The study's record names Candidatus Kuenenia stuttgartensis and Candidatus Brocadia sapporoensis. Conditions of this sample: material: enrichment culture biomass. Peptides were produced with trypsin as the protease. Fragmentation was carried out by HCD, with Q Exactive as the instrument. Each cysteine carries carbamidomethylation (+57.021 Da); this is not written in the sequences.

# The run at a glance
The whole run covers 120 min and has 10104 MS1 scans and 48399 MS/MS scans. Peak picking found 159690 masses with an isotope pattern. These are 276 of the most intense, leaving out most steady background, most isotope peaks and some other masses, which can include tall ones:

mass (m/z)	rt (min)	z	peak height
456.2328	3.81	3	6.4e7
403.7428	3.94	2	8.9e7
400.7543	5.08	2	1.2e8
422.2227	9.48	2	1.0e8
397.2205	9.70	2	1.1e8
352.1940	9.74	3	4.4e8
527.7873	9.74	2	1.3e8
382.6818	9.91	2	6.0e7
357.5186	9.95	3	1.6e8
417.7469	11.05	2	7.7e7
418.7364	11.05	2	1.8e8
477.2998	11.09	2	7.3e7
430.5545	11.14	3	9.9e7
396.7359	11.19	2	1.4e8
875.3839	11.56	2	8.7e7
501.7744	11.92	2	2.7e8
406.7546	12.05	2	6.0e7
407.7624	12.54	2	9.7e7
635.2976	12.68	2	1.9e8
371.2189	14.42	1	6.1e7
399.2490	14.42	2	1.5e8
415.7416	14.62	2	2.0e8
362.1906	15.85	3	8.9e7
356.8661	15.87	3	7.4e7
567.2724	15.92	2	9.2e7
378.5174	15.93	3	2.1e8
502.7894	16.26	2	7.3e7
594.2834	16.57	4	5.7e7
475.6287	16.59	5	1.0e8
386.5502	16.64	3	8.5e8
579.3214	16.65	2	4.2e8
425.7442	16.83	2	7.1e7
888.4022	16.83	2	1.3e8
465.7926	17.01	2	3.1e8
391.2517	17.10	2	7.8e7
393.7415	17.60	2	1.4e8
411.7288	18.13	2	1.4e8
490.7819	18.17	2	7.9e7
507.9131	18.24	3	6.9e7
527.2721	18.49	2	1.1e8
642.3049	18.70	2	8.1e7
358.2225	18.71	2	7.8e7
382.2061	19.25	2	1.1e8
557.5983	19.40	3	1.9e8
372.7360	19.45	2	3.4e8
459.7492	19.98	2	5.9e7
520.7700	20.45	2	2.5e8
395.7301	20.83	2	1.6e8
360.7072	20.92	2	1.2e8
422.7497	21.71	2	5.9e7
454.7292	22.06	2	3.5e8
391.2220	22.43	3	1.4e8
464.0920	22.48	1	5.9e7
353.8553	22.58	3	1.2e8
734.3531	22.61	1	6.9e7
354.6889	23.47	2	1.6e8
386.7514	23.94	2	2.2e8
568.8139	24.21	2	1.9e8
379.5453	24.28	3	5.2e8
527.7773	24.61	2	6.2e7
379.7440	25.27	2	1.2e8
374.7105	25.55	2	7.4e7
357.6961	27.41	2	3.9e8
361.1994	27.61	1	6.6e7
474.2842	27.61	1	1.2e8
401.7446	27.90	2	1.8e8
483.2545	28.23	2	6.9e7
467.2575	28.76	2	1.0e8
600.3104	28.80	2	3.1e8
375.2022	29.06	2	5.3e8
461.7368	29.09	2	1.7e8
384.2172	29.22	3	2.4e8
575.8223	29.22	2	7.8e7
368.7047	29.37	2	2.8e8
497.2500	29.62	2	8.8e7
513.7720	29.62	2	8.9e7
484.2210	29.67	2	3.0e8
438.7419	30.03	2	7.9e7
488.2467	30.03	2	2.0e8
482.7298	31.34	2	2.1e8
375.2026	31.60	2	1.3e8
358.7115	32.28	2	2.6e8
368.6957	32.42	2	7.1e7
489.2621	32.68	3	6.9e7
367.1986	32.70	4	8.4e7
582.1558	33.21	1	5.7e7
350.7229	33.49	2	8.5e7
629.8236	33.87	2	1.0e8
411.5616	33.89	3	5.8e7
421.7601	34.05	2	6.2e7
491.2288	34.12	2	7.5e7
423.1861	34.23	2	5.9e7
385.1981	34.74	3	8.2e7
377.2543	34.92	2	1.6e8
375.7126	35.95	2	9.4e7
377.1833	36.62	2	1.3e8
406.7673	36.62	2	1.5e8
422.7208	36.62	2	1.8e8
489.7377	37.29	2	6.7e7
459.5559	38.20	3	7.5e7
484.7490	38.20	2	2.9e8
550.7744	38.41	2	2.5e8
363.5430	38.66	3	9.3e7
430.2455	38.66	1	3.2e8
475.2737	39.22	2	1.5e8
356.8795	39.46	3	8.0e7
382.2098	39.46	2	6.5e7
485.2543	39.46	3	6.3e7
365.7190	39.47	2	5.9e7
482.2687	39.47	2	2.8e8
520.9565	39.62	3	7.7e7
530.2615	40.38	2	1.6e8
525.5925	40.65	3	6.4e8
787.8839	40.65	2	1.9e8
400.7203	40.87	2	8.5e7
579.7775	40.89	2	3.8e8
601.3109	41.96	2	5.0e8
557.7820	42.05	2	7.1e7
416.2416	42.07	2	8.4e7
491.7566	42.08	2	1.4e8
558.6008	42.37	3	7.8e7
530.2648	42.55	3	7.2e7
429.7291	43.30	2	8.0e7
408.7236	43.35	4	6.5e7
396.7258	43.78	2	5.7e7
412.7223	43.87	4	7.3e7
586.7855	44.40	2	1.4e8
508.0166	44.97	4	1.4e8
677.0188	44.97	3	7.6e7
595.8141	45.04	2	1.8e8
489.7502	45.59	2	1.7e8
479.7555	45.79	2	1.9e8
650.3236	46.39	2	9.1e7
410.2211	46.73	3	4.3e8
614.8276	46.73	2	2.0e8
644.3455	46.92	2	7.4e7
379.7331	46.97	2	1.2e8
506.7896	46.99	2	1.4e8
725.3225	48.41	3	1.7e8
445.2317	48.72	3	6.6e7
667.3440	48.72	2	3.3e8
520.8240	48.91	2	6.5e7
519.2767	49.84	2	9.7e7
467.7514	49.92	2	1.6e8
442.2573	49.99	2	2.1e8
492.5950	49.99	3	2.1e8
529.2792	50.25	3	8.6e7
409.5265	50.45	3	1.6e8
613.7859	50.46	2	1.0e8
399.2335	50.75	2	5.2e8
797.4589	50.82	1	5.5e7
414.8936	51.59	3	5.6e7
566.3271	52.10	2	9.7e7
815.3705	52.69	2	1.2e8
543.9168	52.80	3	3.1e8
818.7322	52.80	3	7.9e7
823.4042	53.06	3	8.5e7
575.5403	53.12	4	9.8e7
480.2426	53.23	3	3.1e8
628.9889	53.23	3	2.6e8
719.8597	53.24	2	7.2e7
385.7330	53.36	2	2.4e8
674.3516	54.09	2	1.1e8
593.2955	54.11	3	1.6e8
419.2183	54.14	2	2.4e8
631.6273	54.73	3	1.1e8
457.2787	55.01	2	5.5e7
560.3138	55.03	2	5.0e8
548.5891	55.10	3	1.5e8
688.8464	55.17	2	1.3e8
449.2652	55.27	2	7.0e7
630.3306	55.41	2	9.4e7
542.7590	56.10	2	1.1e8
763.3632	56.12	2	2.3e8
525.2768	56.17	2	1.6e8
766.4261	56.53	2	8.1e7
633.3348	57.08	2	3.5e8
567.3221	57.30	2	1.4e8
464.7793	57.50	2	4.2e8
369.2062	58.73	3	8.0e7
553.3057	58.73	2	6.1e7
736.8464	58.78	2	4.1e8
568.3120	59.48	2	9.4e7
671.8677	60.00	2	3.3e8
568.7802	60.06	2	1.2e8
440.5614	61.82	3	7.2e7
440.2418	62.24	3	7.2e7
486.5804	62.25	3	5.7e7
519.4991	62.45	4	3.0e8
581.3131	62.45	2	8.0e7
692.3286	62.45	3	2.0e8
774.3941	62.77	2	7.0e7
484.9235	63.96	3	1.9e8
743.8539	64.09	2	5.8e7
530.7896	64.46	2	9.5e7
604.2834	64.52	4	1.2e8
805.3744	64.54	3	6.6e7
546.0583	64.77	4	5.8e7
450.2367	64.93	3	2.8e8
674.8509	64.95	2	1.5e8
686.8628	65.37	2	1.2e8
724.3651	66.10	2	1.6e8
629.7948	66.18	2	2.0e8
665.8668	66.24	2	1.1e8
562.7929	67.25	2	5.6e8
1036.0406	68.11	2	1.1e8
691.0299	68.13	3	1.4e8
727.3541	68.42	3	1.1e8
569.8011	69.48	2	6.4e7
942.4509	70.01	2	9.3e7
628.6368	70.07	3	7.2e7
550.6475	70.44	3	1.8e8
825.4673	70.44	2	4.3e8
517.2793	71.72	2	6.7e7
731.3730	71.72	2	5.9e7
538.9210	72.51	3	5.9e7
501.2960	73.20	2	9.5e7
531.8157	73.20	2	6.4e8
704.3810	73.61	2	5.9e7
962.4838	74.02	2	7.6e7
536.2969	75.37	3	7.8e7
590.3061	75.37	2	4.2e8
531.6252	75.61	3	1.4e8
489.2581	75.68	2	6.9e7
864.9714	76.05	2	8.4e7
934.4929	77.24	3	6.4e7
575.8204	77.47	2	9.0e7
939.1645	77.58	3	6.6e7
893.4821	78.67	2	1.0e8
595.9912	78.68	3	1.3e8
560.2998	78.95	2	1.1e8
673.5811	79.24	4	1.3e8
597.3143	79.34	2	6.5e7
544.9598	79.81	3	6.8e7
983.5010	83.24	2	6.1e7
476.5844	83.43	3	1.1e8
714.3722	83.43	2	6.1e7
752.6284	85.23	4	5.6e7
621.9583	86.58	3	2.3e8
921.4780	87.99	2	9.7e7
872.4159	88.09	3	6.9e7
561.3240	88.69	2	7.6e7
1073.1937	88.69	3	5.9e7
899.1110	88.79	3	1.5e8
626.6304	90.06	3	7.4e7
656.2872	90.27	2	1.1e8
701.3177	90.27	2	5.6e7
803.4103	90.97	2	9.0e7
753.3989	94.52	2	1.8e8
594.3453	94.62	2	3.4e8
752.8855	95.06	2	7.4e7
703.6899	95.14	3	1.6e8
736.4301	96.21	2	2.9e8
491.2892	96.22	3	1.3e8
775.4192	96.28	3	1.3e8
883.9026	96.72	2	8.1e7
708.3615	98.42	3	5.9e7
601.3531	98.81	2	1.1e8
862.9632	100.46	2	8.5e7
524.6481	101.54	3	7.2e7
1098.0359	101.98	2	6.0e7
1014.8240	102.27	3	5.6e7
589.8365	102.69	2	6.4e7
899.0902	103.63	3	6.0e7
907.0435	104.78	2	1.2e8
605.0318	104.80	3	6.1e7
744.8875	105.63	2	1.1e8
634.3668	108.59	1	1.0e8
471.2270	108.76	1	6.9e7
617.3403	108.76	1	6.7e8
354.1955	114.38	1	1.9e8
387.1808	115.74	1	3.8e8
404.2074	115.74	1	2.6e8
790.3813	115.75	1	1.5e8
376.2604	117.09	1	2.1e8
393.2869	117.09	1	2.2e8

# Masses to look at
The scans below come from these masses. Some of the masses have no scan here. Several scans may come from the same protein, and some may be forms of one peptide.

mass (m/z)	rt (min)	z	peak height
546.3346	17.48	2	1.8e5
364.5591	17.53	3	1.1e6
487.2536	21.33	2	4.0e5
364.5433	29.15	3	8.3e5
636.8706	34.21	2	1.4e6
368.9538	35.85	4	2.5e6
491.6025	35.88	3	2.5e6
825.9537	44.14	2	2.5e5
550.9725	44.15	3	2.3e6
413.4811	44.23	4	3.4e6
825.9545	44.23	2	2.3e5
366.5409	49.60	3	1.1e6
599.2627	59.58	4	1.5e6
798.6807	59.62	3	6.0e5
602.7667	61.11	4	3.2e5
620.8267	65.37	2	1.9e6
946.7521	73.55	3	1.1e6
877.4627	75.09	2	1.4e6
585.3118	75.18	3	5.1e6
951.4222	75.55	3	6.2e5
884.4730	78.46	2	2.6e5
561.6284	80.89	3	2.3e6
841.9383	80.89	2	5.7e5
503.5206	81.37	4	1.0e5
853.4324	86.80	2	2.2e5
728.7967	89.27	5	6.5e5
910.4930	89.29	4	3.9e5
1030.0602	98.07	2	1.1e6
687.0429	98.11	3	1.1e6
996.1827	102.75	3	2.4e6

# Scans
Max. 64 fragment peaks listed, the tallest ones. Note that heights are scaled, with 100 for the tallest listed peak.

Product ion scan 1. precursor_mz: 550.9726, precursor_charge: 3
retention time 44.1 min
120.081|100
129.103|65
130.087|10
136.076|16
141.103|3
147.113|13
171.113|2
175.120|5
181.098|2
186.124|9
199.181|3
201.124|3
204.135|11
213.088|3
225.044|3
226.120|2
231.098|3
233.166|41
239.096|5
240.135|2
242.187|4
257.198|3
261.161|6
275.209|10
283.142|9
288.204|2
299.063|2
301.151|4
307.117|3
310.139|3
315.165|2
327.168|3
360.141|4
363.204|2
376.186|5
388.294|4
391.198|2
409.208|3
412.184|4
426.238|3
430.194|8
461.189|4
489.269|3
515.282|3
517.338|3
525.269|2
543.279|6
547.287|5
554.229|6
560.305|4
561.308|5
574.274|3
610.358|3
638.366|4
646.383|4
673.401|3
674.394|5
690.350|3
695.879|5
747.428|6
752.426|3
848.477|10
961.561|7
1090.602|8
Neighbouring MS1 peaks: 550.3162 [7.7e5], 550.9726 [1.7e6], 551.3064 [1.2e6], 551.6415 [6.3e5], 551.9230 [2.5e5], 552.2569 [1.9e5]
What each peak is: [(147.113, "y1 +K"), (275.209, "y2 +K"), (388.294, "y3 +I"), (517.338, "y4 +E"), (646.383, "y5 +E"), (747.428, "y6 +T"), (848.477, "y7 +T"), (961.561, "y8 +I"), (1090.602, "y9 +E"), (638.366, "y11++ +GK"), (695.879, "y12++ +D"), (752.426, "y13++ +L"), (261.161, "b2 +FL"), (376.186, "b3 +D"), (561.308, "b5 +GK"), (690.350, "b6 +E"), (129.103, "y1-H2O"), (130.087, "y1-NH3"), (257.198, "y2-H2O"), (233.166, "a2"), (186.124, "internal-GK"), (213.088, "internal-TE-H2O"), (231.098, "internal-TE"), (242.187, "internal-IK"), (301.151, "internal-DGK"), (315.165, "internal-GKE"), (360.141, "internal-TEE"), (430.194, "internal-DGKE"), (461.189, "internal-TTEE"), (120.081, "imm F")]
Best hit: FLDGKEITTEEIKK
Est. probability: 99%

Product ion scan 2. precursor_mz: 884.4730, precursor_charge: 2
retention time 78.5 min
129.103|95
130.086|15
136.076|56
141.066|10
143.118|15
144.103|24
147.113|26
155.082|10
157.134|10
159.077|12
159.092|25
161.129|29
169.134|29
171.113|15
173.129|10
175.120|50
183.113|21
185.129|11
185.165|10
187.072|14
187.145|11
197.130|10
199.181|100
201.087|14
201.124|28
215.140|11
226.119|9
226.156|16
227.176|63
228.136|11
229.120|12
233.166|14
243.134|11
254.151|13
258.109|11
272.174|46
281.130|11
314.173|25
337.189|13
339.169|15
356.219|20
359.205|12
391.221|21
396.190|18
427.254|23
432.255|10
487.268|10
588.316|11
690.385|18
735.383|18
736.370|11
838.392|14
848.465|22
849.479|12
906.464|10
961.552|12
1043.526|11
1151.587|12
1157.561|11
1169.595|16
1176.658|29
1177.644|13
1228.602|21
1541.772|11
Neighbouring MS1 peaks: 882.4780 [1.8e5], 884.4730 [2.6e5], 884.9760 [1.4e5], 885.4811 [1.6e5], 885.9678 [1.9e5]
What each peak is: [(147.113, "y1 +K"), (391.221, "y3 +TE(me)"), (690.385, "y5 +WL"), (906.464, "y7 +TD"), (1043.526, "y8 +H"), (1157.561, "y9 +N"), (1228.602, "y10 +A"), (1541.772, "y13 +EAL"), (227.176, "b2 +LI"), (356.219, "b3 +E"), (427.254, "b4 +A"), (129.103, "y1-H2O"), (130.086, "y1-NH3"), (199.181, "a2"), (314.173, "internal-IEA"), (159.092, "imm W")]
Best hit: LIEALANHTDWLTE(me)K
Est. probability: 85%
Next best: anything else - 15%

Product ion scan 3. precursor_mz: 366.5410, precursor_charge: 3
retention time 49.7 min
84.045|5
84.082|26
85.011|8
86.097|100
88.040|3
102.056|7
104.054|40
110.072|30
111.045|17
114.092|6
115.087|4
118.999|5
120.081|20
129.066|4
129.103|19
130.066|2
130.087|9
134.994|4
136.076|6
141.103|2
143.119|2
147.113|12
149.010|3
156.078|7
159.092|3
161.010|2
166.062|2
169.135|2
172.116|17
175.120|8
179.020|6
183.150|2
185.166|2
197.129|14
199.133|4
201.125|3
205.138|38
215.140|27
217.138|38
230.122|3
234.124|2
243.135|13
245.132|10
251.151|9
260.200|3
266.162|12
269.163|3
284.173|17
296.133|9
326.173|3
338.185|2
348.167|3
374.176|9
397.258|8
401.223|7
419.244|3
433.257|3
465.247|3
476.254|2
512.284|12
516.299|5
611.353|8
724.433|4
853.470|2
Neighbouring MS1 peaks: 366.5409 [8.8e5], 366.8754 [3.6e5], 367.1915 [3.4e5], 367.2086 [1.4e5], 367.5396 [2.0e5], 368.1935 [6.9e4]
What each peak is: [(147.113, "y1 +K"), (284.173, "y2 +H"), (397.258, "y3 +L"), (199.133, "y3++"), (512.284, "y4 +D"), (611.353, "y5 +V"), (724.433, "y6 +I"), (245.132, "b2 +MI"), (374.176, "b3 +E"), (476.254, "b8++"), (129.103, "y1-H2O"), (130.087, "y1-NH3"), (266.162, "y2-H2O"), (217.138, "a2"), (215.140, "internal-IE-CO"), (243.135, "internal-IE"), (251.151, "internal-LH"), (465.247, "internal-VDLH"), (84.045, "imm E-H2O"), (84.082, "imm K-NH3"), (86.097, "imm L/I"), (88.040, "imm D"), (102.056, "imm E"), (104.054, "imm M"), (110.072, "imm H")]
Best hit: MIEIVDLHK
Est. probability: 99%

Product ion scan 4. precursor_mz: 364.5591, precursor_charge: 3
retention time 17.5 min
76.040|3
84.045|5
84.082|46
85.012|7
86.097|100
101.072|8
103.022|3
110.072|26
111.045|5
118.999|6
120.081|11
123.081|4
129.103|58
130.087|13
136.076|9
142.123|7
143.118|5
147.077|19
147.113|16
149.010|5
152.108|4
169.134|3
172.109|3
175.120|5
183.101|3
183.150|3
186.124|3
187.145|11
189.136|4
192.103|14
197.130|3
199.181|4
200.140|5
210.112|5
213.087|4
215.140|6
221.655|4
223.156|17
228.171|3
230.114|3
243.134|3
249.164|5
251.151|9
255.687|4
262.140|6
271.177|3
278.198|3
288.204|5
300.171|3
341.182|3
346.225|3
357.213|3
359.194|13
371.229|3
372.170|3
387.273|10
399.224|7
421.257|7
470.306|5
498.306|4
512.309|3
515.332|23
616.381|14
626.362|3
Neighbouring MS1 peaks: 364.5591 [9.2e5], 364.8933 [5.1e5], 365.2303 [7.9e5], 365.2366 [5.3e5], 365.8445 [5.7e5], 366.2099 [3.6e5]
What each peak is: [(147.113, "y1 +K"), (262.140, "y2 +D"), (359.194, "y3 +P"), (251.151, "b2 +HI"), (421.257, "b4 +IG"), (129.103, "y1-H2O"), (130.087, "y1-NH3"), (341.182, "y3-H2O"), (346.225, "b3-H2O"), (223.156, "a2"), (84.082, "imm K-NH3"), (86.097, "imm L/I"), (110.072, "imm H")]
Best hit: HIIGLAKPDK
Est. probability: 99%

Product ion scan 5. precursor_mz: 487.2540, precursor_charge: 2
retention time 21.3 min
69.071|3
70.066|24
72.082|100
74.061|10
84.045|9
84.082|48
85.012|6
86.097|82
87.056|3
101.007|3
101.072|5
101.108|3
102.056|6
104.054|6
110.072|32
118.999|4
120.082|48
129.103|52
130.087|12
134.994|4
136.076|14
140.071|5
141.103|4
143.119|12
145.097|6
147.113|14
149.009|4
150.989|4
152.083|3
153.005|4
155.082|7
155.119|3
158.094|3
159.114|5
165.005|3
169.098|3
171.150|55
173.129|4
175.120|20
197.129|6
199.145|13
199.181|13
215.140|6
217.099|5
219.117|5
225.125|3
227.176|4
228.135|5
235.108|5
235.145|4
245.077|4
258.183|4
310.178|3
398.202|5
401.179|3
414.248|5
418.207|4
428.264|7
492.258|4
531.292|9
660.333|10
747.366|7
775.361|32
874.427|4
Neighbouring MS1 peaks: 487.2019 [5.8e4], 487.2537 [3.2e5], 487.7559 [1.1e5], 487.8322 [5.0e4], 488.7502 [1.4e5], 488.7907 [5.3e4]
What each peak is: [(175.120, "y1 +R"), (418.207, "y3 +NE"), (531.292, "y4 +I"), (660.333, "y5 +E"), (775.361, "y6 +D"), (874.427, "y7 +V"), (199.145, "b2 +VV"), (158.094, "y1-NH3"), (401.179, "y3-NH3"), (171.150, "a2"), (228.135, "internal-IN"), (245.077, "internal-DE"), (72.082, "imm V"), (84.045, "imm E-H2O"), (86.097, "imm L/I"), (87.056, "imm N"), (102.056, "imm E")]
Best hit: VVDEINER
Est. probability: 99%

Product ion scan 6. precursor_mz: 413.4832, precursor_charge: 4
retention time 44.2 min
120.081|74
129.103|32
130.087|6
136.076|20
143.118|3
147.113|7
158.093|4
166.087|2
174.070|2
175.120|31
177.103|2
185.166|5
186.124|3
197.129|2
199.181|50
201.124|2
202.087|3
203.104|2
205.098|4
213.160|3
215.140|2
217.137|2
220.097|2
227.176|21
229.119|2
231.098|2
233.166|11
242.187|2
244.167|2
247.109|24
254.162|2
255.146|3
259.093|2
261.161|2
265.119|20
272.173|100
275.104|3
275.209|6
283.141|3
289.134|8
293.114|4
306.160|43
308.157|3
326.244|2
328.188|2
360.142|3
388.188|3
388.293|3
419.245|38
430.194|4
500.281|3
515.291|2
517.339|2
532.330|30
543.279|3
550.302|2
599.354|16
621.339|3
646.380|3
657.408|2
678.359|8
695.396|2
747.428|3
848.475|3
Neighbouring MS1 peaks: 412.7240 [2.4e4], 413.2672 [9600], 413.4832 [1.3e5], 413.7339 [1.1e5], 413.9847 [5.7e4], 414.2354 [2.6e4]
Same neutral mass as scan 1, in a different charge state and at about the same time. The peaks in common include scan 1's b2, y1, y2, y3, y4, y5, y6 and y7.
What each peak is: [(147.113, "y1 +K"), (275.209, "y2 +K"), (388.293, "y3 +I"), (517.339, "y4 +E"), (646.380, "y5 +E"), (747.428, "y6 +T"), (848.475, "y7 +T"), (261.161, "b2 +FL"), (129.103, "y1-H2O"), (130.087, "y1-NH3"), (233.166, "a2"), (120.081, "imm F")]
Best hit: FLDGKEITTEEIKK
Est. probability: 99%

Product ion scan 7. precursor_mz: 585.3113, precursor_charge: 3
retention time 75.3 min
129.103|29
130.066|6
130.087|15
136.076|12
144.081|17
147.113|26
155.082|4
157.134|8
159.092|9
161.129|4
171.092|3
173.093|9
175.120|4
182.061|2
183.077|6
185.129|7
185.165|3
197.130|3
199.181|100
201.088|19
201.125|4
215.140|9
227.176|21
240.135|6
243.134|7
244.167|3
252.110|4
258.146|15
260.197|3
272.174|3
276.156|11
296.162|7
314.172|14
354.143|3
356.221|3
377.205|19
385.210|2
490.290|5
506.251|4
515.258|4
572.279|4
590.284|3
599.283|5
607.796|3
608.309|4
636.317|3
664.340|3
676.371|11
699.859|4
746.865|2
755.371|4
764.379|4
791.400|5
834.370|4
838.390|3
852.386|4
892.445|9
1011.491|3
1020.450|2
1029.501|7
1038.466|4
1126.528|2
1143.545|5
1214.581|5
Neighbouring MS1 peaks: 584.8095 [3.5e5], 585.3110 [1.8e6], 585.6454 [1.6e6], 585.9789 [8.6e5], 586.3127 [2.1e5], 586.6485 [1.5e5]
Compared with scan 2, the neutral mass is about 14.02 Da lighter. Shared peaks include that scan's b2, b3 and y1. Shifted by that mass: scan 2's y3 to 377.205, y5 to 676.371, y7 to 892.445, y8 to 1029.501, y9 to 1143.545.
What each peak is: [(147.113, "y1 +K"), (276.156, "y2 +E"), (377.205, "y3 +T"), (490.290, "y4 +L"), (676.371, "y5 +W"), (791.400, "y6 +D"), (892.445, "y7 +T"), (1029.501, "y8 +H"), (515.258, "y8++"), (1143.545, "y9 +N"), (572.279, "y9++"), (1214.581, "y10 +A"), (607.796, "y10++"), (664.340, "y11++ +L"), (699.859, "y12++ +A"), (764.379, "y13++ +E"), (227.176, "b2 +LI"), (356.221, "b3 +E"), (129.103, "y1-H2O"), (130.087, "y1-NH3"), (258.146, "y2-H2O"), (130.066, "y2-NH3++"), (1011.491, "y8-H2O"), (506.251, "y8-H2O++"), (1126.528, "y9-NH3"), (599.283, "y10-NH3++"), (755.371, "y13-H2O++"), (199.181, "a2"), (157.134, "internal-AL-CO"), (173.093, "internal-EA-CO"), (183.077, "internal-EA-H2O"), (185.129, "internal-AL"), (197.130, "internal-LT-H2O"), (201.088, "internal-EA"), (215.140, "internal-LT"), (243.134, "internal-IE"), (252.110, "internal-NH"), (296.162, "internal-IEA-H2O"), (314.172, "internal-IEA"), (354.143, "internal-HTD"), (385.210, "internal-EALA"), (159.092, "imm W")]
Best hit: LIEALANHTDWLTEK
Est. probability: 99%

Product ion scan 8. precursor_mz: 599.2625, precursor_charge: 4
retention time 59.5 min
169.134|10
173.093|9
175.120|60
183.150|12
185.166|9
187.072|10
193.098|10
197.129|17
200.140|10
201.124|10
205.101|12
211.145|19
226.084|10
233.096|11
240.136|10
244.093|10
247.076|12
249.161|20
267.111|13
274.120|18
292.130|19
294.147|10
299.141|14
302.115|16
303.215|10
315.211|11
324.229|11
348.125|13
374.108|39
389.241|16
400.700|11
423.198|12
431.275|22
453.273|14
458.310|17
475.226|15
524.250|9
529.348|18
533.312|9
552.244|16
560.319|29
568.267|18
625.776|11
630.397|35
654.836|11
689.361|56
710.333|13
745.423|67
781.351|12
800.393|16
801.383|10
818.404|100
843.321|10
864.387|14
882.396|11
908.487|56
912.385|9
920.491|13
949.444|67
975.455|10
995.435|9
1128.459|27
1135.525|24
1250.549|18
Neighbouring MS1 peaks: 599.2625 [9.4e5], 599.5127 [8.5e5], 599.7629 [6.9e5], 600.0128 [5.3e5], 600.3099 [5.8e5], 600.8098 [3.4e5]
What each peak is: [(175.120, "y1 +R"), (303.215, "y2 +K"), (431.275, "y3 +Q"), (560.319, "y4 +E"), (689.361, "y5 +E"), (818.404, "y6 +E"), (949.444, "y7 +M"), (475.226, "y7++"), (1135.525, "y8 +W"), (568.267, "y8++"), (1250.549, "y9 +D"), (625.776, "y9++"), (552.244, "y13+++"), (912.385, "b9"), (800.393, "y6-H2O"), (801.383, "y6-NH3"), (400.700, "y6-H2O++"), (995.435, "b10-H2O"), (173.093, "internal-TA"), (187.072, "internal-GE"), (205.101, "internal-TM-CO"), (233.096, "internal-TM"), (247.076, "internal-MD"), (267.111, "internal-HE"), (274.120, "internal-DW-CO"), (302.115, "internal-DW"), (348.125, "internal-TMD"), (423.198, "internal-GEVH")]
Best hit: MGEVHEGTATMDWMEEEQKR
Est. probability: 99%

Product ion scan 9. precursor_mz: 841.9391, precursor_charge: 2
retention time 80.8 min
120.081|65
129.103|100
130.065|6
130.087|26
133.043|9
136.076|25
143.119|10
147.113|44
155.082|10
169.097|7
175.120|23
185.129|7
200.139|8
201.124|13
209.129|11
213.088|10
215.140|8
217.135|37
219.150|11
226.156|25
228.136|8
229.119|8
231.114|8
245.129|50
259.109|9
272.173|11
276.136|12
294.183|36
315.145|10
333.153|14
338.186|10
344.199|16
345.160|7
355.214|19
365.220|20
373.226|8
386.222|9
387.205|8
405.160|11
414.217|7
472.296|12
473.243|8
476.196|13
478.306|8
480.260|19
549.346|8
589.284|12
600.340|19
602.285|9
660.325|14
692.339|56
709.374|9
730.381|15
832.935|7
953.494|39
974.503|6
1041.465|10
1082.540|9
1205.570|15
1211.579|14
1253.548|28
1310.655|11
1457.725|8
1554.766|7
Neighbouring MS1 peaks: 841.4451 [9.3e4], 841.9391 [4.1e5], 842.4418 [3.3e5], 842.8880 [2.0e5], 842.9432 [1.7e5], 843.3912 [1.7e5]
What each peak is: [(147.113, "y1 +K"), (294.183, "y2 +F"), (365.220, "y3 +A"), (478.306, "y4 +L"), (549.346, "y5 +A"), (709.374, "y6 +C"), (953.494, "y8 +PF"), (1082.540, "y9 +E"), (1211.579, "y10 +E"), (1310.655, "y11 +V"), (1457.725, "y12 +F"), (1554.766, "y13 +P"), (226.156, "b2 +KP"), (373.226, "b3 +F"), (472.296, "b4 +V"), (730.381, "b6 +EE"), (414.217, "b7++ +P"), (974.503, "b8 +F"), (1205.570, "b10 +CA"), (129.103, "y1-H2O"), (130.087, "y1-NH3"), (692.339, "y6-NH3"), (209.129, "b2-NH3"), (355.214, "b3-H2O"), (832.935, "precursor-H2O++"), (185.129, "internal-AL"), (201.124, "internal-VE-CO"), (217.135, "internal-PF-CO"), (229.119, "internal-VE"), (245.129, "internal-PF"), (344.199, "internal-PFV"), (345.160, "internal-CAL"), (405.160, "internal-PFC"), (473.243, "internal-PFVE"), (476.196, "internal-PFCA"), (589.284, "internal-PFCAL"), (602.285, "internal-PFVEE"), (660.325, "internal-PFCALA"), (120.081, "imm F"), (133.043, "imm C(cam)")]
Best hit: KPFVEEPFCALAFK
Est. probability: 99%

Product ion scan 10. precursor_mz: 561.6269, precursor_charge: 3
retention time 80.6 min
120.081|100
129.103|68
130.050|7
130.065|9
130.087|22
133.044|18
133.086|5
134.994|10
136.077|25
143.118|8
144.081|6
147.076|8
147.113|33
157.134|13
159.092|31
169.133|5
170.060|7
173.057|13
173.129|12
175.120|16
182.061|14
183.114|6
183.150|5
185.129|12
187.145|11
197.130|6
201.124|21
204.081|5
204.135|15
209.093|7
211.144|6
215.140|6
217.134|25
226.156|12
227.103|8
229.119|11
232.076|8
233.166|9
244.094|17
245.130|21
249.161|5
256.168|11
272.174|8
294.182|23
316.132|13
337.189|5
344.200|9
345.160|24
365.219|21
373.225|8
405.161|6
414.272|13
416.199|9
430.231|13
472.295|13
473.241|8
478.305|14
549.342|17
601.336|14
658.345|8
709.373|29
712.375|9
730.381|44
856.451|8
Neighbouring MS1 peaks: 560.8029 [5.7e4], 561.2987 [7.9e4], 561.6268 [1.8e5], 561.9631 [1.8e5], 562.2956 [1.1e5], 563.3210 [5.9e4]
The same neutral mass as scan 9, at another charge and at about the same time. The peaks in common include that scan's b4, b6, y1, y2, y3, y4, y5 and y6.
What each peak is: [(147.113, "y1 +K"), (294.182, "y2 +F"), (365.219, "y3 +A"), (183.114, "y3++"), (478.305, "y4 +L"), (549.342, "y5 +A"), (709.373, "y6 +C"), (856.451, "y7 +F"), (226.156, "b2 +KP"), (373.225, "b3 +F"), (472.295, "b4 +V"), (601.336, "b5 +E"), (730.381, "b6 +E"), (129.103, "y1-H2O"), (130.087, "y1-NH3"), (712.375, "b6-H2O"), (256.168, "internal-ALA"), (344.200, "internal-PFV"), (345.160, "internal-CAL"), (405.161, "internal-PFC"), (416.199, "internal-CALA"), (473.241, "internal-PFVE"), (120.081, "imm F"), (133.044, "imm C(cam)")]
Best hit: KPFVEEPFCALAFK
Est. probability: 99%

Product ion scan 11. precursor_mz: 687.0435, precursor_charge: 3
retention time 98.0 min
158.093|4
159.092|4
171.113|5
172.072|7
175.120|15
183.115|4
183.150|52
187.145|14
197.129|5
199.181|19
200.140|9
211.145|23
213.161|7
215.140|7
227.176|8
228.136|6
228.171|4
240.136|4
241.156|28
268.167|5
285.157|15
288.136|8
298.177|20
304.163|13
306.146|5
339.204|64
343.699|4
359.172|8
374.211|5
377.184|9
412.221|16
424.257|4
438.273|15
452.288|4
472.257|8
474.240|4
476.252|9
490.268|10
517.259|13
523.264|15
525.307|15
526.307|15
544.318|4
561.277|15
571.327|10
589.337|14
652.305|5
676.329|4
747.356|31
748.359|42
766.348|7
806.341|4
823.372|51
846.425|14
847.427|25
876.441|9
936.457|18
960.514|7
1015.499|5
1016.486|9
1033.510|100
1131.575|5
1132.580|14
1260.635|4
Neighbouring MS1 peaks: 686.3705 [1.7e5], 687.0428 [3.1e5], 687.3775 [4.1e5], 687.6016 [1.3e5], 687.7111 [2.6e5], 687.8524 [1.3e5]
What each peak is: [(175.120, "y1 +R"), (523.264, "y4 +SNF"), (652.305, "y5 +E"), (766.348, "y6 +N"), (823.372, "y7 +G"), (936.457, "y8 +I"), (1033.510, "y9 +P"), (517.259, "y9++"), (1132.580, "y10 +V"), (1260.635, "y11 +Q"), (171.113, "b2 +LG"), (490.268, "b5 +FTA"), (589.337, "b6 +V"), (158.093, "y1-NH3"), (806.341, "y7-NH3"), (1015.499, "y9-H2O"), (1016.486, "y9-NH3"), (472.257, "b5-H2O"), (571.327, "b6-H2O"), (268.167, "internal-AVP"), (285.157, "internal-IGN"), (288.136, "internal-GFT-H2O"), (306.146, "internal-GFT"), (339.204, "internal-PIQ"), (377.184, "internal-GFTA"), (438.273, "internal-VPIQ")]
Best hit: LGFTAVPIQVPIGNESNFR
Est. probability: 99%

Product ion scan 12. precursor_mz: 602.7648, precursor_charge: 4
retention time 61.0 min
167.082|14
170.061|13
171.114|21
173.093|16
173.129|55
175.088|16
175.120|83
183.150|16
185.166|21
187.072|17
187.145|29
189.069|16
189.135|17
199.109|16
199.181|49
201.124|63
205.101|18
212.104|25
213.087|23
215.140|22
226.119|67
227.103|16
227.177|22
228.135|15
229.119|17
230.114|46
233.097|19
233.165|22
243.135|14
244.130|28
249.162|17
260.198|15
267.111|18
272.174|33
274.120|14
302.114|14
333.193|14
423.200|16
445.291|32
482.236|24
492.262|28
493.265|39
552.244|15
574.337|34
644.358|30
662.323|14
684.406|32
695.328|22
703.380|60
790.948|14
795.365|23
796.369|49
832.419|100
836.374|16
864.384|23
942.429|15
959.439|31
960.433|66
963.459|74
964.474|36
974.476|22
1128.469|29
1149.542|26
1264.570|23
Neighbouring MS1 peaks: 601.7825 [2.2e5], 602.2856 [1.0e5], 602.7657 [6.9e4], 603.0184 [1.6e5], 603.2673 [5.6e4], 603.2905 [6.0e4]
What each peak is: [(175.120, "y1 +R"), (445.291, "y3 +QK(me)"), (574.337, "y4 +E"), (703.380, "y5 +E"), (832.419, "y6 +E"), (963.459, "y7 +M"), (482.236, "y7++"), (1149.542, "y8 +W"), (1264.570, "y9 +D"), (189.069, "b2 +MG"), (212.104, "internal-GTA-H2O"), (230.114, "internal-GTA"), (423.200, "internal-GEVH")]
Best hit: MGEVHEGTATMDWMEEEQK(me)R
Est. probability: 25%
Next best: MGEVHEGTATMDWMEEEQKR(me) - 10%; anything else - 65%
These differ only in where the modification sits.

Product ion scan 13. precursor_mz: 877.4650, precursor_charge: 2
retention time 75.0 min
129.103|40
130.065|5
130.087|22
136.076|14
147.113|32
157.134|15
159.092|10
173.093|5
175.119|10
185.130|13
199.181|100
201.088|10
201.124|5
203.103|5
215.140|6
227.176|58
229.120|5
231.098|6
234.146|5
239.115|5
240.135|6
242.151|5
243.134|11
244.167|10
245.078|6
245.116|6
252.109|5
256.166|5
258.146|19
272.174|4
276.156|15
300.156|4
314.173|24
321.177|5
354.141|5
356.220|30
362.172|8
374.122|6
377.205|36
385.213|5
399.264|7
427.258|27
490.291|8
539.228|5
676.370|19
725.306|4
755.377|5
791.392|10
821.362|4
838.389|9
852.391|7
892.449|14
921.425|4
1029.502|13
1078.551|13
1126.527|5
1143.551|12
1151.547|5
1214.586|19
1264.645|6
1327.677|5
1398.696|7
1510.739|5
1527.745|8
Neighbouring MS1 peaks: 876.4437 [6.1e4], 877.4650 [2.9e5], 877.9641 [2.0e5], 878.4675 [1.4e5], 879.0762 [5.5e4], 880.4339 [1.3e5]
The same neutral mass as scan 7, at another charge and at about the same time. Shared peaks include that scan's y3, y4, y5, y6, y7, y8, y9 and y10.
What each peak is: [(147.113, "y1 +K"), (276.156, "y2 +E"), (377.205, "y3 +T"), (490.291, "y4 +L"), (676.370, "y5 +W"), (791.392, "y6 +D"), (892.449, "y7 +T"), (1029.502, "y8 +H"), (1143.551, "y9 +N"), (1214.586, "y10 +A"), (1327.677, "y11 +L"), (1398.696, "y12 +A"), (1527.745, "y13 +E"), (227.176, "b2 +LI"), (356.220, "b3 +E"), (427.258, "b4 +A"), (1078.551, "b10"), (1264.645, "b11 +W"), (129.103, "y1-H2O"), (130.087, "y1-NH3"), (258.146, "y2-H2O"), (1126.527, "y9-NH3"), (1510.739, "y13-NH3"), (755.377, "y13-H2O++"), (199.181, "a2"), (399.264, "a4"), (157.134, "internal-AL-CO"), (173.093, "internal-EA-CO"), (185.130, "internal-AL"), (201.088, "internal-EA"), (203.103, "internal-TE-CO"), (215.140, "internal-LT"), (231.098, "internal-TE"), (239.115, "internal-HT"), (243.134, "internal-IE"), (252.109, "internal-NH"), (256.166, "internal-ALA"), (314.173, "internal-IEA"), (354.141, "internal-HTD"), (385.213, "internal-EALA"), (159.092, "imm W")]
Best hit: LIEALANHTDWLTEK
Est. probability: 99%

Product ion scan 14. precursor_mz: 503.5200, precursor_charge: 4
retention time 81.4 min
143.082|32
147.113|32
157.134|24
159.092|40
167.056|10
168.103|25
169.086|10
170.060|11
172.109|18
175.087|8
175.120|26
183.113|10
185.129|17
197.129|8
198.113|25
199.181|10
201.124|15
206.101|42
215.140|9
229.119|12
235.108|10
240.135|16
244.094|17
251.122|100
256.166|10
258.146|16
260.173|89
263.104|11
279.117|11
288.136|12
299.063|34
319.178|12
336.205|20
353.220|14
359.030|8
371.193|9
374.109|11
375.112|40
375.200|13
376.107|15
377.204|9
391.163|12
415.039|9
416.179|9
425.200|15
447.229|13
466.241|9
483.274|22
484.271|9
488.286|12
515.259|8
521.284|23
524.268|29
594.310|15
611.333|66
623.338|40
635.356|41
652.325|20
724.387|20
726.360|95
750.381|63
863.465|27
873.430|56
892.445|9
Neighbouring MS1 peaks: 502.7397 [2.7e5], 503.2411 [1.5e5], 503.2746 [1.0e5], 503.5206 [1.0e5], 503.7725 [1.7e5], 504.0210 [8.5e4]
What each peak is: [(147.113, "y1 +K"), (377.204, "y3 +TE"), (892.445, "y7"), (515.259, "y8++ +H"), (258.146, "b2 +EK"), (240.135, "b2-H2O"), (353.220, "b3-H2O"), (483.274, "b9-NH3++"), (159.092, "imm W")]
Best hit: EKLIEALANHTDWLTEK
Est. probability: 35%
Next best: anything else - 65%

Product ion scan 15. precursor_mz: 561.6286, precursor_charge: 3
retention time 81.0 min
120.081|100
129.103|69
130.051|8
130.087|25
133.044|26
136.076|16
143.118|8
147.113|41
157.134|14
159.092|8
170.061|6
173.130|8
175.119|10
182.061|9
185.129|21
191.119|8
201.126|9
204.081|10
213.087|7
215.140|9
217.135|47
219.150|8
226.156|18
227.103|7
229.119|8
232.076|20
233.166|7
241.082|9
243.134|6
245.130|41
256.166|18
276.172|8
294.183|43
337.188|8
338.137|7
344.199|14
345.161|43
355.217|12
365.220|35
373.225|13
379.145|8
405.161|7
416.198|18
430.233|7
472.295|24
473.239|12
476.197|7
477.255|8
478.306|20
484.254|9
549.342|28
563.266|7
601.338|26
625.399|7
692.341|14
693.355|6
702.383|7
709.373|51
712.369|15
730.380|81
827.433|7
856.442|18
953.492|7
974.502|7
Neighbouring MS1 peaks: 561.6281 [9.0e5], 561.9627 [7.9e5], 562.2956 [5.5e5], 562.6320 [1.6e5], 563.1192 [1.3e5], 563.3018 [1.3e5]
The same neutral mass as scan 9, in a different charge state and at about the same time. Shared peaks include that scan's b8, y1, y2, y3, y4, y5, y6 and y8.
What each peak is: [(147.113, "y1 +K"), (294.183, "y2 +F"), (365.220, "y3 +A"), (478.306, "y4 +L"), (549.342, "y5 +A"), (709.373, "y6 +C"), (856.442, "y7 +F"), (953.492, "y8 +P"), (477.255, "y8++"), (226.156, "b2 +KP"), (373.225, "b3 +F"), (472.295, "b4 +V"), (601.338, "b5 +E"), (730.380, "b6 +E"), (827.433, "b7 +P"), (974.502, "b8 +F"), (129.103, "y1-H2O"), (130.087, "y1-NH3"), (276.172, "y2-H2O"), (692.341, "y6-NH3"), (355.217, "b3-H2O"), (712.369, "b6-H2O"), (702.383, "a6"), (157.134, "internal-AL-CO"), (185.129, "internal-AL"), (201.126, "internal-VE-CO"), (204.081, "internal-CA-CO"), (217.135, "internal-PF-CO"), (227.103, "internal-EP"), (229.119, "internal-VE"), (232.076, "internal-CA"), (245.130, "internal-PF"), (256.166, "internal-ALA"), (344.199, "internal-PFV"), (345.161, "internal-CAL"), (379.145, "internal-FCA"), (405.161, "internal-PFC"), (416.198, "internal-CALA"), (473.239, "internal-PFVE"), (476.197, "internal-PFCA"), (120.081, "imm F"), (133.044, "imm C(cam)")]
Best hit: KPFVEEPFCALAFK
Est. probability: 99%

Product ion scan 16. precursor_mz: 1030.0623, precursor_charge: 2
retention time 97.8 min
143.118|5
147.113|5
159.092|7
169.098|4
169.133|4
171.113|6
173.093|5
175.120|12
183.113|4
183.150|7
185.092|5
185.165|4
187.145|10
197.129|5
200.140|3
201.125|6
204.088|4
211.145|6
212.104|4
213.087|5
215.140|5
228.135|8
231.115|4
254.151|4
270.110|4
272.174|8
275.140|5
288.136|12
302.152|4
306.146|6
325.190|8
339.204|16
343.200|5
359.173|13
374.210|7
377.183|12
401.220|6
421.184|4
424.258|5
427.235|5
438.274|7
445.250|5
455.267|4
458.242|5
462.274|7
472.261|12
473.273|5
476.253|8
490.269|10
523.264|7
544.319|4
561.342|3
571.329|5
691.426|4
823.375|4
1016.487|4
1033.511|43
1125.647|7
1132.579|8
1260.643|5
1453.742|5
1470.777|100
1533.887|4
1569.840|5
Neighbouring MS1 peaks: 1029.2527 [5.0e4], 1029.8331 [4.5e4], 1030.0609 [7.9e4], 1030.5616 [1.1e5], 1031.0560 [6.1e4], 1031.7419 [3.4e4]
The same neutral mass as scan 11, at another charge and at about the same time. The peaks in common include scan 11's b2, b5, y1, y4, y7, y9, y10 and y11.
What each peak is: [(175.120, "y1 +R"), (523.264, "y4 +SNF"), (823.375, "y7 +GNE"), (1033.511, "y9 +PI"), (1132.579, "y10 +V"), (1260.643, "y11 +Q"), (1470.777, "y13 +PI"), (1569.840, "y14 +V"), (171.113, "b2 +LG"), (490.269, "b5 +FTA"), (1016.487, "y9-NH3"), (1453.742, "y13-NH3"), (401.220, "b4-H2O"), (472.261, "b5-H2O"), (571.329, "b6-H2O"), (143.118, "a2"), (462.274, "a5"), (169.133, "internal-VP-CO"), (173.093, "internal-TA"), (183.150, "internal-PI-CO"), (197.129, "internal-VP"), (200.140, "internal-QV-CO"), (211.145, "internal-PI"), (228.135, "internal-QV"), (288.136, "internal-GFT-H2O"), (306.146, "internal-GFT"), (325.190, "internal-QVP"), (339.204, "internal-PIQ"), (377.183, "internal-GFTA"), (438.274, "internal-VPIQ")]
Best hit: LGFTAVPIQVPIGNESNFR
Est. probability: 99%

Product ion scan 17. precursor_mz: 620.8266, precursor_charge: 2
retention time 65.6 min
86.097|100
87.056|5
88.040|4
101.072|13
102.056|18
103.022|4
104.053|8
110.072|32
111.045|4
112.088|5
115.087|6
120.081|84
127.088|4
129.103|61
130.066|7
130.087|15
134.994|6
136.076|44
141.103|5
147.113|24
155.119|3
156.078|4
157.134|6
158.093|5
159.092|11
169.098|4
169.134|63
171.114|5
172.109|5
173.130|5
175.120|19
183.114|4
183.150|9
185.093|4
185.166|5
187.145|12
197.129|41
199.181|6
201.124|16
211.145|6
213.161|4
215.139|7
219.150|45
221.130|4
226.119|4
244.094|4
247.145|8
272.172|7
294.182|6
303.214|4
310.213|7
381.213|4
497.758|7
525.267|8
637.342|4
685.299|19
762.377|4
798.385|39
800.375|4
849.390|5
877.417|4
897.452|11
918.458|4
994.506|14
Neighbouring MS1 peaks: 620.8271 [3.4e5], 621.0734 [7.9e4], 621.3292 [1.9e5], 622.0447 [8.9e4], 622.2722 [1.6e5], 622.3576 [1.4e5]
What each peak is: [(147.113, "y1 +K"), (294.182, "y2 +F"), (381.213, "y3 +S"), (525.267, "y5 +GS"), (685.299, "y6 +C"), (798.385, "y7 +L"), (897.452, "y8 +V"), (994.506, "y9 +P"), (497.758, "y9++"), (247.145, "b2 +FV"), (129.103, "y1-H2O"), (130.087, "y1-NH3"), (219.150, "a2"), (169.134, "internal-VP-CO"), (185.166, "internal-VL-CO"), (197.129, "internal-VP"), (213.161, "internal-VL"), (310.213, "internal-PVL"), (86.097, "imm L/I"), (120.081, "imm F")]
Best hit: FVPVLCGSSFK
Est. probability: 99%

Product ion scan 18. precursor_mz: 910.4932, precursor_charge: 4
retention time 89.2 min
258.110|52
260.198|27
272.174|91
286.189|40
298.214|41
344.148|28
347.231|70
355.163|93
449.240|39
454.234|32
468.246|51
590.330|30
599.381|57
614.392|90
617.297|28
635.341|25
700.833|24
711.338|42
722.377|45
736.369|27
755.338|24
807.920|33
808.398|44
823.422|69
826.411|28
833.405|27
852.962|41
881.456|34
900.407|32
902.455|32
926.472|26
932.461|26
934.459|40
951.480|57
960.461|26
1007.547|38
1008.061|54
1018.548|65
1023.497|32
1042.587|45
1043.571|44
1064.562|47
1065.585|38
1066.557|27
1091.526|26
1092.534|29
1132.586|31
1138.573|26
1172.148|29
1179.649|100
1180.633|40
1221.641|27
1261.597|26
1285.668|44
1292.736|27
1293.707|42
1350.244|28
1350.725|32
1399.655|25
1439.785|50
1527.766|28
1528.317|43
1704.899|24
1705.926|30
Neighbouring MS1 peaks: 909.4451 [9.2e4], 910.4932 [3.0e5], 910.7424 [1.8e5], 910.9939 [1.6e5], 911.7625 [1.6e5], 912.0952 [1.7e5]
What each peak is: [(260.198, "y2 +IK"), (347.231, "y3 +S"), (614.392, "y6 +GPI"), (1042.587, "y10"), (1179.649, "y11 +H"), (590.330, "y11++"), (1292.736, "y12 +I"), (1439.785, "y13 +F"), (1704.899, "y15 +HQ"), (852.962, "y15++"), (1007.547, "y18++ +PIV"), (1172.148, "y21++ +SKN"), (1293.707, "y23++ +QD"), (1350.244, "y24++ +I"), (1018.548, "y27+++ +PQE"), (298.214, "b3 +IIA"), (1180.633, "b11"), (1221.641, "b22-NH3++"), (258.110, "internal-AEG"), (355.163, "internal-PQE"), (468.246, "internal-PQEI"), (711.338, "internal-PQEIQD")]
Best hit: IIAEGTPQEIQDSKNPIVHQFIHGELEGPISIK isolated at M+1
Est. probability: 98%

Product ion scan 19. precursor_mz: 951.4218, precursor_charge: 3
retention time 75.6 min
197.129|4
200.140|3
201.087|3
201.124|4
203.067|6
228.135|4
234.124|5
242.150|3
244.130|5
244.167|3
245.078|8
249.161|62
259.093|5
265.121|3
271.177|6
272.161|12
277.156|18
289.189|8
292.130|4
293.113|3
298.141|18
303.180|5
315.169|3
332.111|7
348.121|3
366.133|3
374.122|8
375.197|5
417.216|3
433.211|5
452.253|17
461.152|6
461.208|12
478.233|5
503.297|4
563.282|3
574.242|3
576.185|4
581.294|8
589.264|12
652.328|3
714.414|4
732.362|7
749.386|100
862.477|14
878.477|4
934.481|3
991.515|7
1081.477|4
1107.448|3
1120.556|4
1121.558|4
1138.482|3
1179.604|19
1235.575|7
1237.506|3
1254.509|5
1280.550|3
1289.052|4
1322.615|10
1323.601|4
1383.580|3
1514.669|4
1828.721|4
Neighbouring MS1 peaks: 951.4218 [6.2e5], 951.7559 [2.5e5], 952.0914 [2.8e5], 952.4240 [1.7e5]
What each peak is: none
Best hit: not identified

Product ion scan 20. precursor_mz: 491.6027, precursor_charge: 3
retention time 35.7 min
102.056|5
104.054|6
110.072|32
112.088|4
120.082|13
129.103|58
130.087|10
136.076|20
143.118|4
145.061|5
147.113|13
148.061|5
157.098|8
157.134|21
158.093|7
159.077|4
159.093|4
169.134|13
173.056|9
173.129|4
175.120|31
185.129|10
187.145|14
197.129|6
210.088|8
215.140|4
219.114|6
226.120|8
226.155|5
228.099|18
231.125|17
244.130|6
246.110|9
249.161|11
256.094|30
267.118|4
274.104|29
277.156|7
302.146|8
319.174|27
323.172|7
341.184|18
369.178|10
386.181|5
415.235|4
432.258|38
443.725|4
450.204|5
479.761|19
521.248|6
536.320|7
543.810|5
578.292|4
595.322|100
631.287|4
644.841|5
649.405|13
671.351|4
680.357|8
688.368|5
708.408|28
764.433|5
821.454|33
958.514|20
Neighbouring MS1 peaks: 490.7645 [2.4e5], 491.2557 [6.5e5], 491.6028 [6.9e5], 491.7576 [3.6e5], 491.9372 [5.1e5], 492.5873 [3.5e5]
What each peak is: [(175.120, "y1 +R"), (536.320, "y4 +TFI"), (649.405, "y5 +L"), (764.433, "y6 +D"), (821.454, "y7 +G"), (958.514, "y8 +H"), (479.761, "y8++"), (543.810, "y9++ +K"), (644.841, "y11++ +SD"), (680.357, "y12++ +A"), (185.129, "b2 +IA"), (158.093, "y1-NH3"), (671.351, "y12-H2O++"), (369.178, "b4-H2O"), (157.134, "a2"), (256.094, "internal-ASD-H2O"), (274.104, "internal-ASD"), (110.072, "imm H"), (112.088, "imm R-NH3"), (120.082, "imm F")]
Best hit: IASDKHGDLTFIR
Est. probability: 99%

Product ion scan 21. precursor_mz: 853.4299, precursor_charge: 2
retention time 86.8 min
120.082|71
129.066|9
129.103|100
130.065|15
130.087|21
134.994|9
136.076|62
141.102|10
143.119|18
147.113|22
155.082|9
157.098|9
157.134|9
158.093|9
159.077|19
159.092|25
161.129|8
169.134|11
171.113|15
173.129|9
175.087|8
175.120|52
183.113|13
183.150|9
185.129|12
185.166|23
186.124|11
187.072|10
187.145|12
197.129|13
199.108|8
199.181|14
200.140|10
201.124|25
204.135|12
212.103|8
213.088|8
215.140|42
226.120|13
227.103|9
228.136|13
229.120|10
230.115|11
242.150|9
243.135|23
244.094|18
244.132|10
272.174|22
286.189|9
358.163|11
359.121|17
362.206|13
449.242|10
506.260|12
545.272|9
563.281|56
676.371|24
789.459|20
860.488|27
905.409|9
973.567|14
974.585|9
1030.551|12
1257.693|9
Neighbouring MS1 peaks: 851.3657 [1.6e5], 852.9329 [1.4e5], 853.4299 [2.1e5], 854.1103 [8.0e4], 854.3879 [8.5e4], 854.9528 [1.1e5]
What each peak is: [(147.113, "y1 +K"), (204.135, "y2 +G"), (362.206, "y4 +GT"), (449.242, "y5 +S"), (506.260, "y6 +G"), (563.281, "y7 +G"), (676.371, "y8 +I"), (789.459, "y9 +L"), (860.488, "y10 +A"), (973.567, "y11 +L"), (243.135, "b2 +IE"), (358.163, "b3 +D"), (129.103, "y1-H2O"), (130.087, "y1-NH3"), (186.124, "y2-H2O"), (545.272, "y7-H2O"), (215.140, "a2"), (228.136, "internal-IGG"), (359.121, "internal-DDQ")]
Best hit: IEDDQMLALIGGSGTGK isolated at M+1
Est. probability: 95%

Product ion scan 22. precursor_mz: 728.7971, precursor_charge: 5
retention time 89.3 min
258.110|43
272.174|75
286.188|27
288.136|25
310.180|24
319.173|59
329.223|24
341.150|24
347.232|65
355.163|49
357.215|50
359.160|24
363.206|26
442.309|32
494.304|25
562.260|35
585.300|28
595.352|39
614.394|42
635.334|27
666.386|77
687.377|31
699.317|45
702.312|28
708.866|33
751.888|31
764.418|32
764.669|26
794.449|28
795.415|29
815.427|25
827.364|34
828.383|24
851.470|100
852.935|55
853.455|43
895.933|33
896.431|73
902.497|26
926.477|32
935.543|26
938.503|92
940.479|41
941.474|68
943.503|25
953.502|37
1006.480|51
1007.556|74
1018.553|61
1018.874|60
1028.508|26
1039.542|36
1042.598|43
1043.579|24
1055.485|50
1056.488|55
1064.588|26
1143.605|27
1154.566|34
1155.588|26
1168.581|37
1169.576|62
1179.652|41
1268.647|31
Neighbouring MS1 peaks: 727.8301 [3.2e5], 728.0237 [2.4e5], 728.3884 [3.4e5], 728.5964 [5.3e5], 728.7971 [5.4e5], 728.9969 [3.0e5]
What each peak is: [(347.232, "y3 +SIK"), (614.394, "y6 +GPI"), (1042.598, "y10"), (1179.652, "y11 +H"), (902.497, "y16++"), (1007.556, "y18++ +PI"), (1064.588, "y19++ +N"), (943.503, "y25+++"), (1018.553, "y27+++ +PQ"), (329.223, "y3-H2O"), (442.309, "y4-H2O"), (852.935, "b16-NH3++")]
Best hit: IIAEGTPQEIQDSKNPIVHQFIHGELEGPISIK isolated at M+2
Est. probability: 80%
Next best: IIAEGTPQ(deam)EIQDSKNPIVHQFIHGELEGPISIK isolated at M+1 - 10%
The extra dalton could be deamidation or an isotope peak.

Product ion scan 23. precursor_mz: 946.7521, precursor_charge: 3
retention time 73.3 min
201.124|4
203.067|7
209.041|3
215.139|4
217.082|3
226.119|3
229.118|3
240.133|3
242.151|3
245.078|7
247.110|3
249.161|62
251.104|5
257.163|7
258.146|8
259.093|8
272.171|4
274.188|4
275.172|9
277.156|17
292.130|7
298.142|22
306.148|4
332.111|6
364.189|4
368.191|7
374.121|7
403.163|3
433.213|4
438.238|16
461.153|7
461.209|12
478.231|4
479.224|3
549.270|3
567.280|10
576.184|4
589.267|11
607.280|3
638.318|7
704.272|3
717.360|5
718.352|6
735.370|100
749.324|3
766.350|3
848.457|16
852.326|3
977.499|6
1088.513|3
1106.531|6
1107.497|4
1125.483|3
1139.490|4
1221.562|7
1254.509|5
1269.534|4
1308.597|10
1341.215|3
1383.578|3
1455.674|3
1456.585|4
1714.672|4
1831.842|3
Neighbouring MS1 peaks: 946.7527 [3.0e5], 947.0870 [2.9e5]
What each peak is: [(275.172, "y2 +QK"), (438.238, "y3 +Y"), (567.280, "y4 +E"), (638.318, "y5 +A"), (735.370, "y6 +P"), (368.191, "y6++"), (848.457, "y7 +I"), (977.499, "y8 +E"), (1106.531, "y9 +E"), (1221.562, "y10 +D"), (1308.597, "y11 +S"), (1455.674, "y12 +F"), (277.156, "b2 +IY"), (364.189, "b3 +S"), (852.326, "b7"), (1269.534, "b11"), (1383.578, "b12 +N"), (257.163, "y2-H2O"), (258.146, "y2-NH3"), (549.270, "y4-H2O"), (717.360, "y6-H2O"), (718.352, "y6-NH3"), (1107.497, "y19-NH3++"), (461.209, "b4-H2O"), (249.161, "a2"), (203.067, "internal-SD"), (217.082, "internal-DE-CO"), (245.078, "internal-DE"), (251.104, "internal-YS"), (259.093, "internal-EE"), (292.130, "internal-YQ"), (298.142, "internal-PAE"), (332.111, "internal-SDE"), (374.121, "internal-DEE"), (461.153, "internal-SDEE"), (589.267, "internal-PAEYQ")]
Best hit: IYSDEEDKTGMNFSDEEIPAEYQK
Est. probability: 99%

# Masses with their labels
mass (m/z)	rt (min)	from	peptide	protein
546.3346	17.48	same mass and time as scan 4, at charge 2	HIIGLAKPDK	ABC transporter ATP-binding protein-like protein (A0A2C9CC31)
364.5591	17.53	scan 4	HIIGLAKPDK	ABC transporter ATP-binding protein-like protein (A0A2C9CC31)
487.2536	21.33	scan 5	VVDEINER	fusA
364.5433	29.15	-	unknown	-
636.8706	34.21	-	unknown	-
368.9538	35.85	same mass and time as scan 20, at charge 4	IASDKHGDLTFIR	fusA
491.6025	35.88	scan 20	IASDKHGDLTFIR	fusA
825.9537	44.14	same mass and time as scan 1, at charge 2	FLDGKEITTEEIKK	fusA
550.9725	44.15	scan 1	FLDGKEITTEEIKK	fusA
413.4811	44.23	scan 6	FLDGKEITTEEIKK	fusA
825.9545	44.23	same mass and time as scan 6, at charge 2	FLDGKEITTEEIKK	fusA
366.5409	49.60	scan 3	MIEIVDLHK	ABC transporter ATP-binding protein-like protein (A0A2C9CC31)
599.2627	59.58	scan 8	MGEVHEGTATMDWMEEEQKR	fusA
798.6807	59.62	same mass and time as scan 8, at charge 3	MGEVHEGTATMDWMEEEQKR	fusA
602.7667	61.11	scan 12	MGEVHEGTATMDWMEEEQK(me)R (only a guess)	fusA, if the peptide is right
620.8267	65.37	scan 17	FVPVLCGSSFK	fusA
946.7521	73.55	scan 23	IYSDEEDKTGMNFSDEEIPAEYQK	fusA
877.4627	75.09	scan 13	LIEALANHTDWLTEK	fusA
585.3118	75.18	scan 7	LIEALANHTDWLTEK	fusA
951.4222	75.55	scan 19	unknown	-
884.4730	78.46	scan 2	LIEALANHTDWLTE(me)K	fusA
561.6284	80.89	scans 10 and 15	KPFVEEPFCALAFK	fusA
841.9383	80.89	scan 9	KPFVEEPFCALAFK	fusA
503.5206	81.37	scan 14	EKLIEALANHTDWLTEK (only a guess)	fusA, if the peptide is right
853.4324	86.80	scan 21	IEDDQMLALIGGSGTGK isolated at M+1	ABC transporter ATP-binding protein-like protein (A0A2C9CC31)
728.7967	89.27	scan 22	IIAEGTPQEIQDSKNPIVHQFIHGELEGPISIK isolated at M+2 (uncertain)	ABC transporter ATP-binding protein-like protein (A0A2C9CC31)
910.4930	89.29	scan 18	IIAEGTPQEIQDSKNPIVHQFIHGELEGPISIK isolated at M+1	ABC transporter ATP-binding protein-like protein (A0A2C9CC31)
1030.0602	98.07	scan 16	LGFTAVPIQVPIGNESNFR	fusA
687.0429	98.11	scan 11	LGFTAVPIQVPIGNESNFR	fusA
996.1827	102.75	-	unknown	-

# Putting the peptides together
- Scans 1, 2, 5, 6, 7, 8, 9, 10, 11, 13, 15, 16, 17, 20 and 23: 9 peptides of Elongation factor G (fusA, Q1Q141, Kuenenia stuttgartiensis). These scans cover residues 36-55, 143-169, 181-204, 213-241, 252-262 and 300-326 of its 685 residues. Scans 12 and 14 may belong here too.
- Scans 3, 4, 18, 21 and 22: 4 peptides of ABC transporter ATP-binding protein-like protein (KsCSTR_17890, A0A2C9CC31, Kuenenia stuttgartiensis). These scans cover residues 1-9, 24-40, 46-55 and 216-248 of its 248 residues.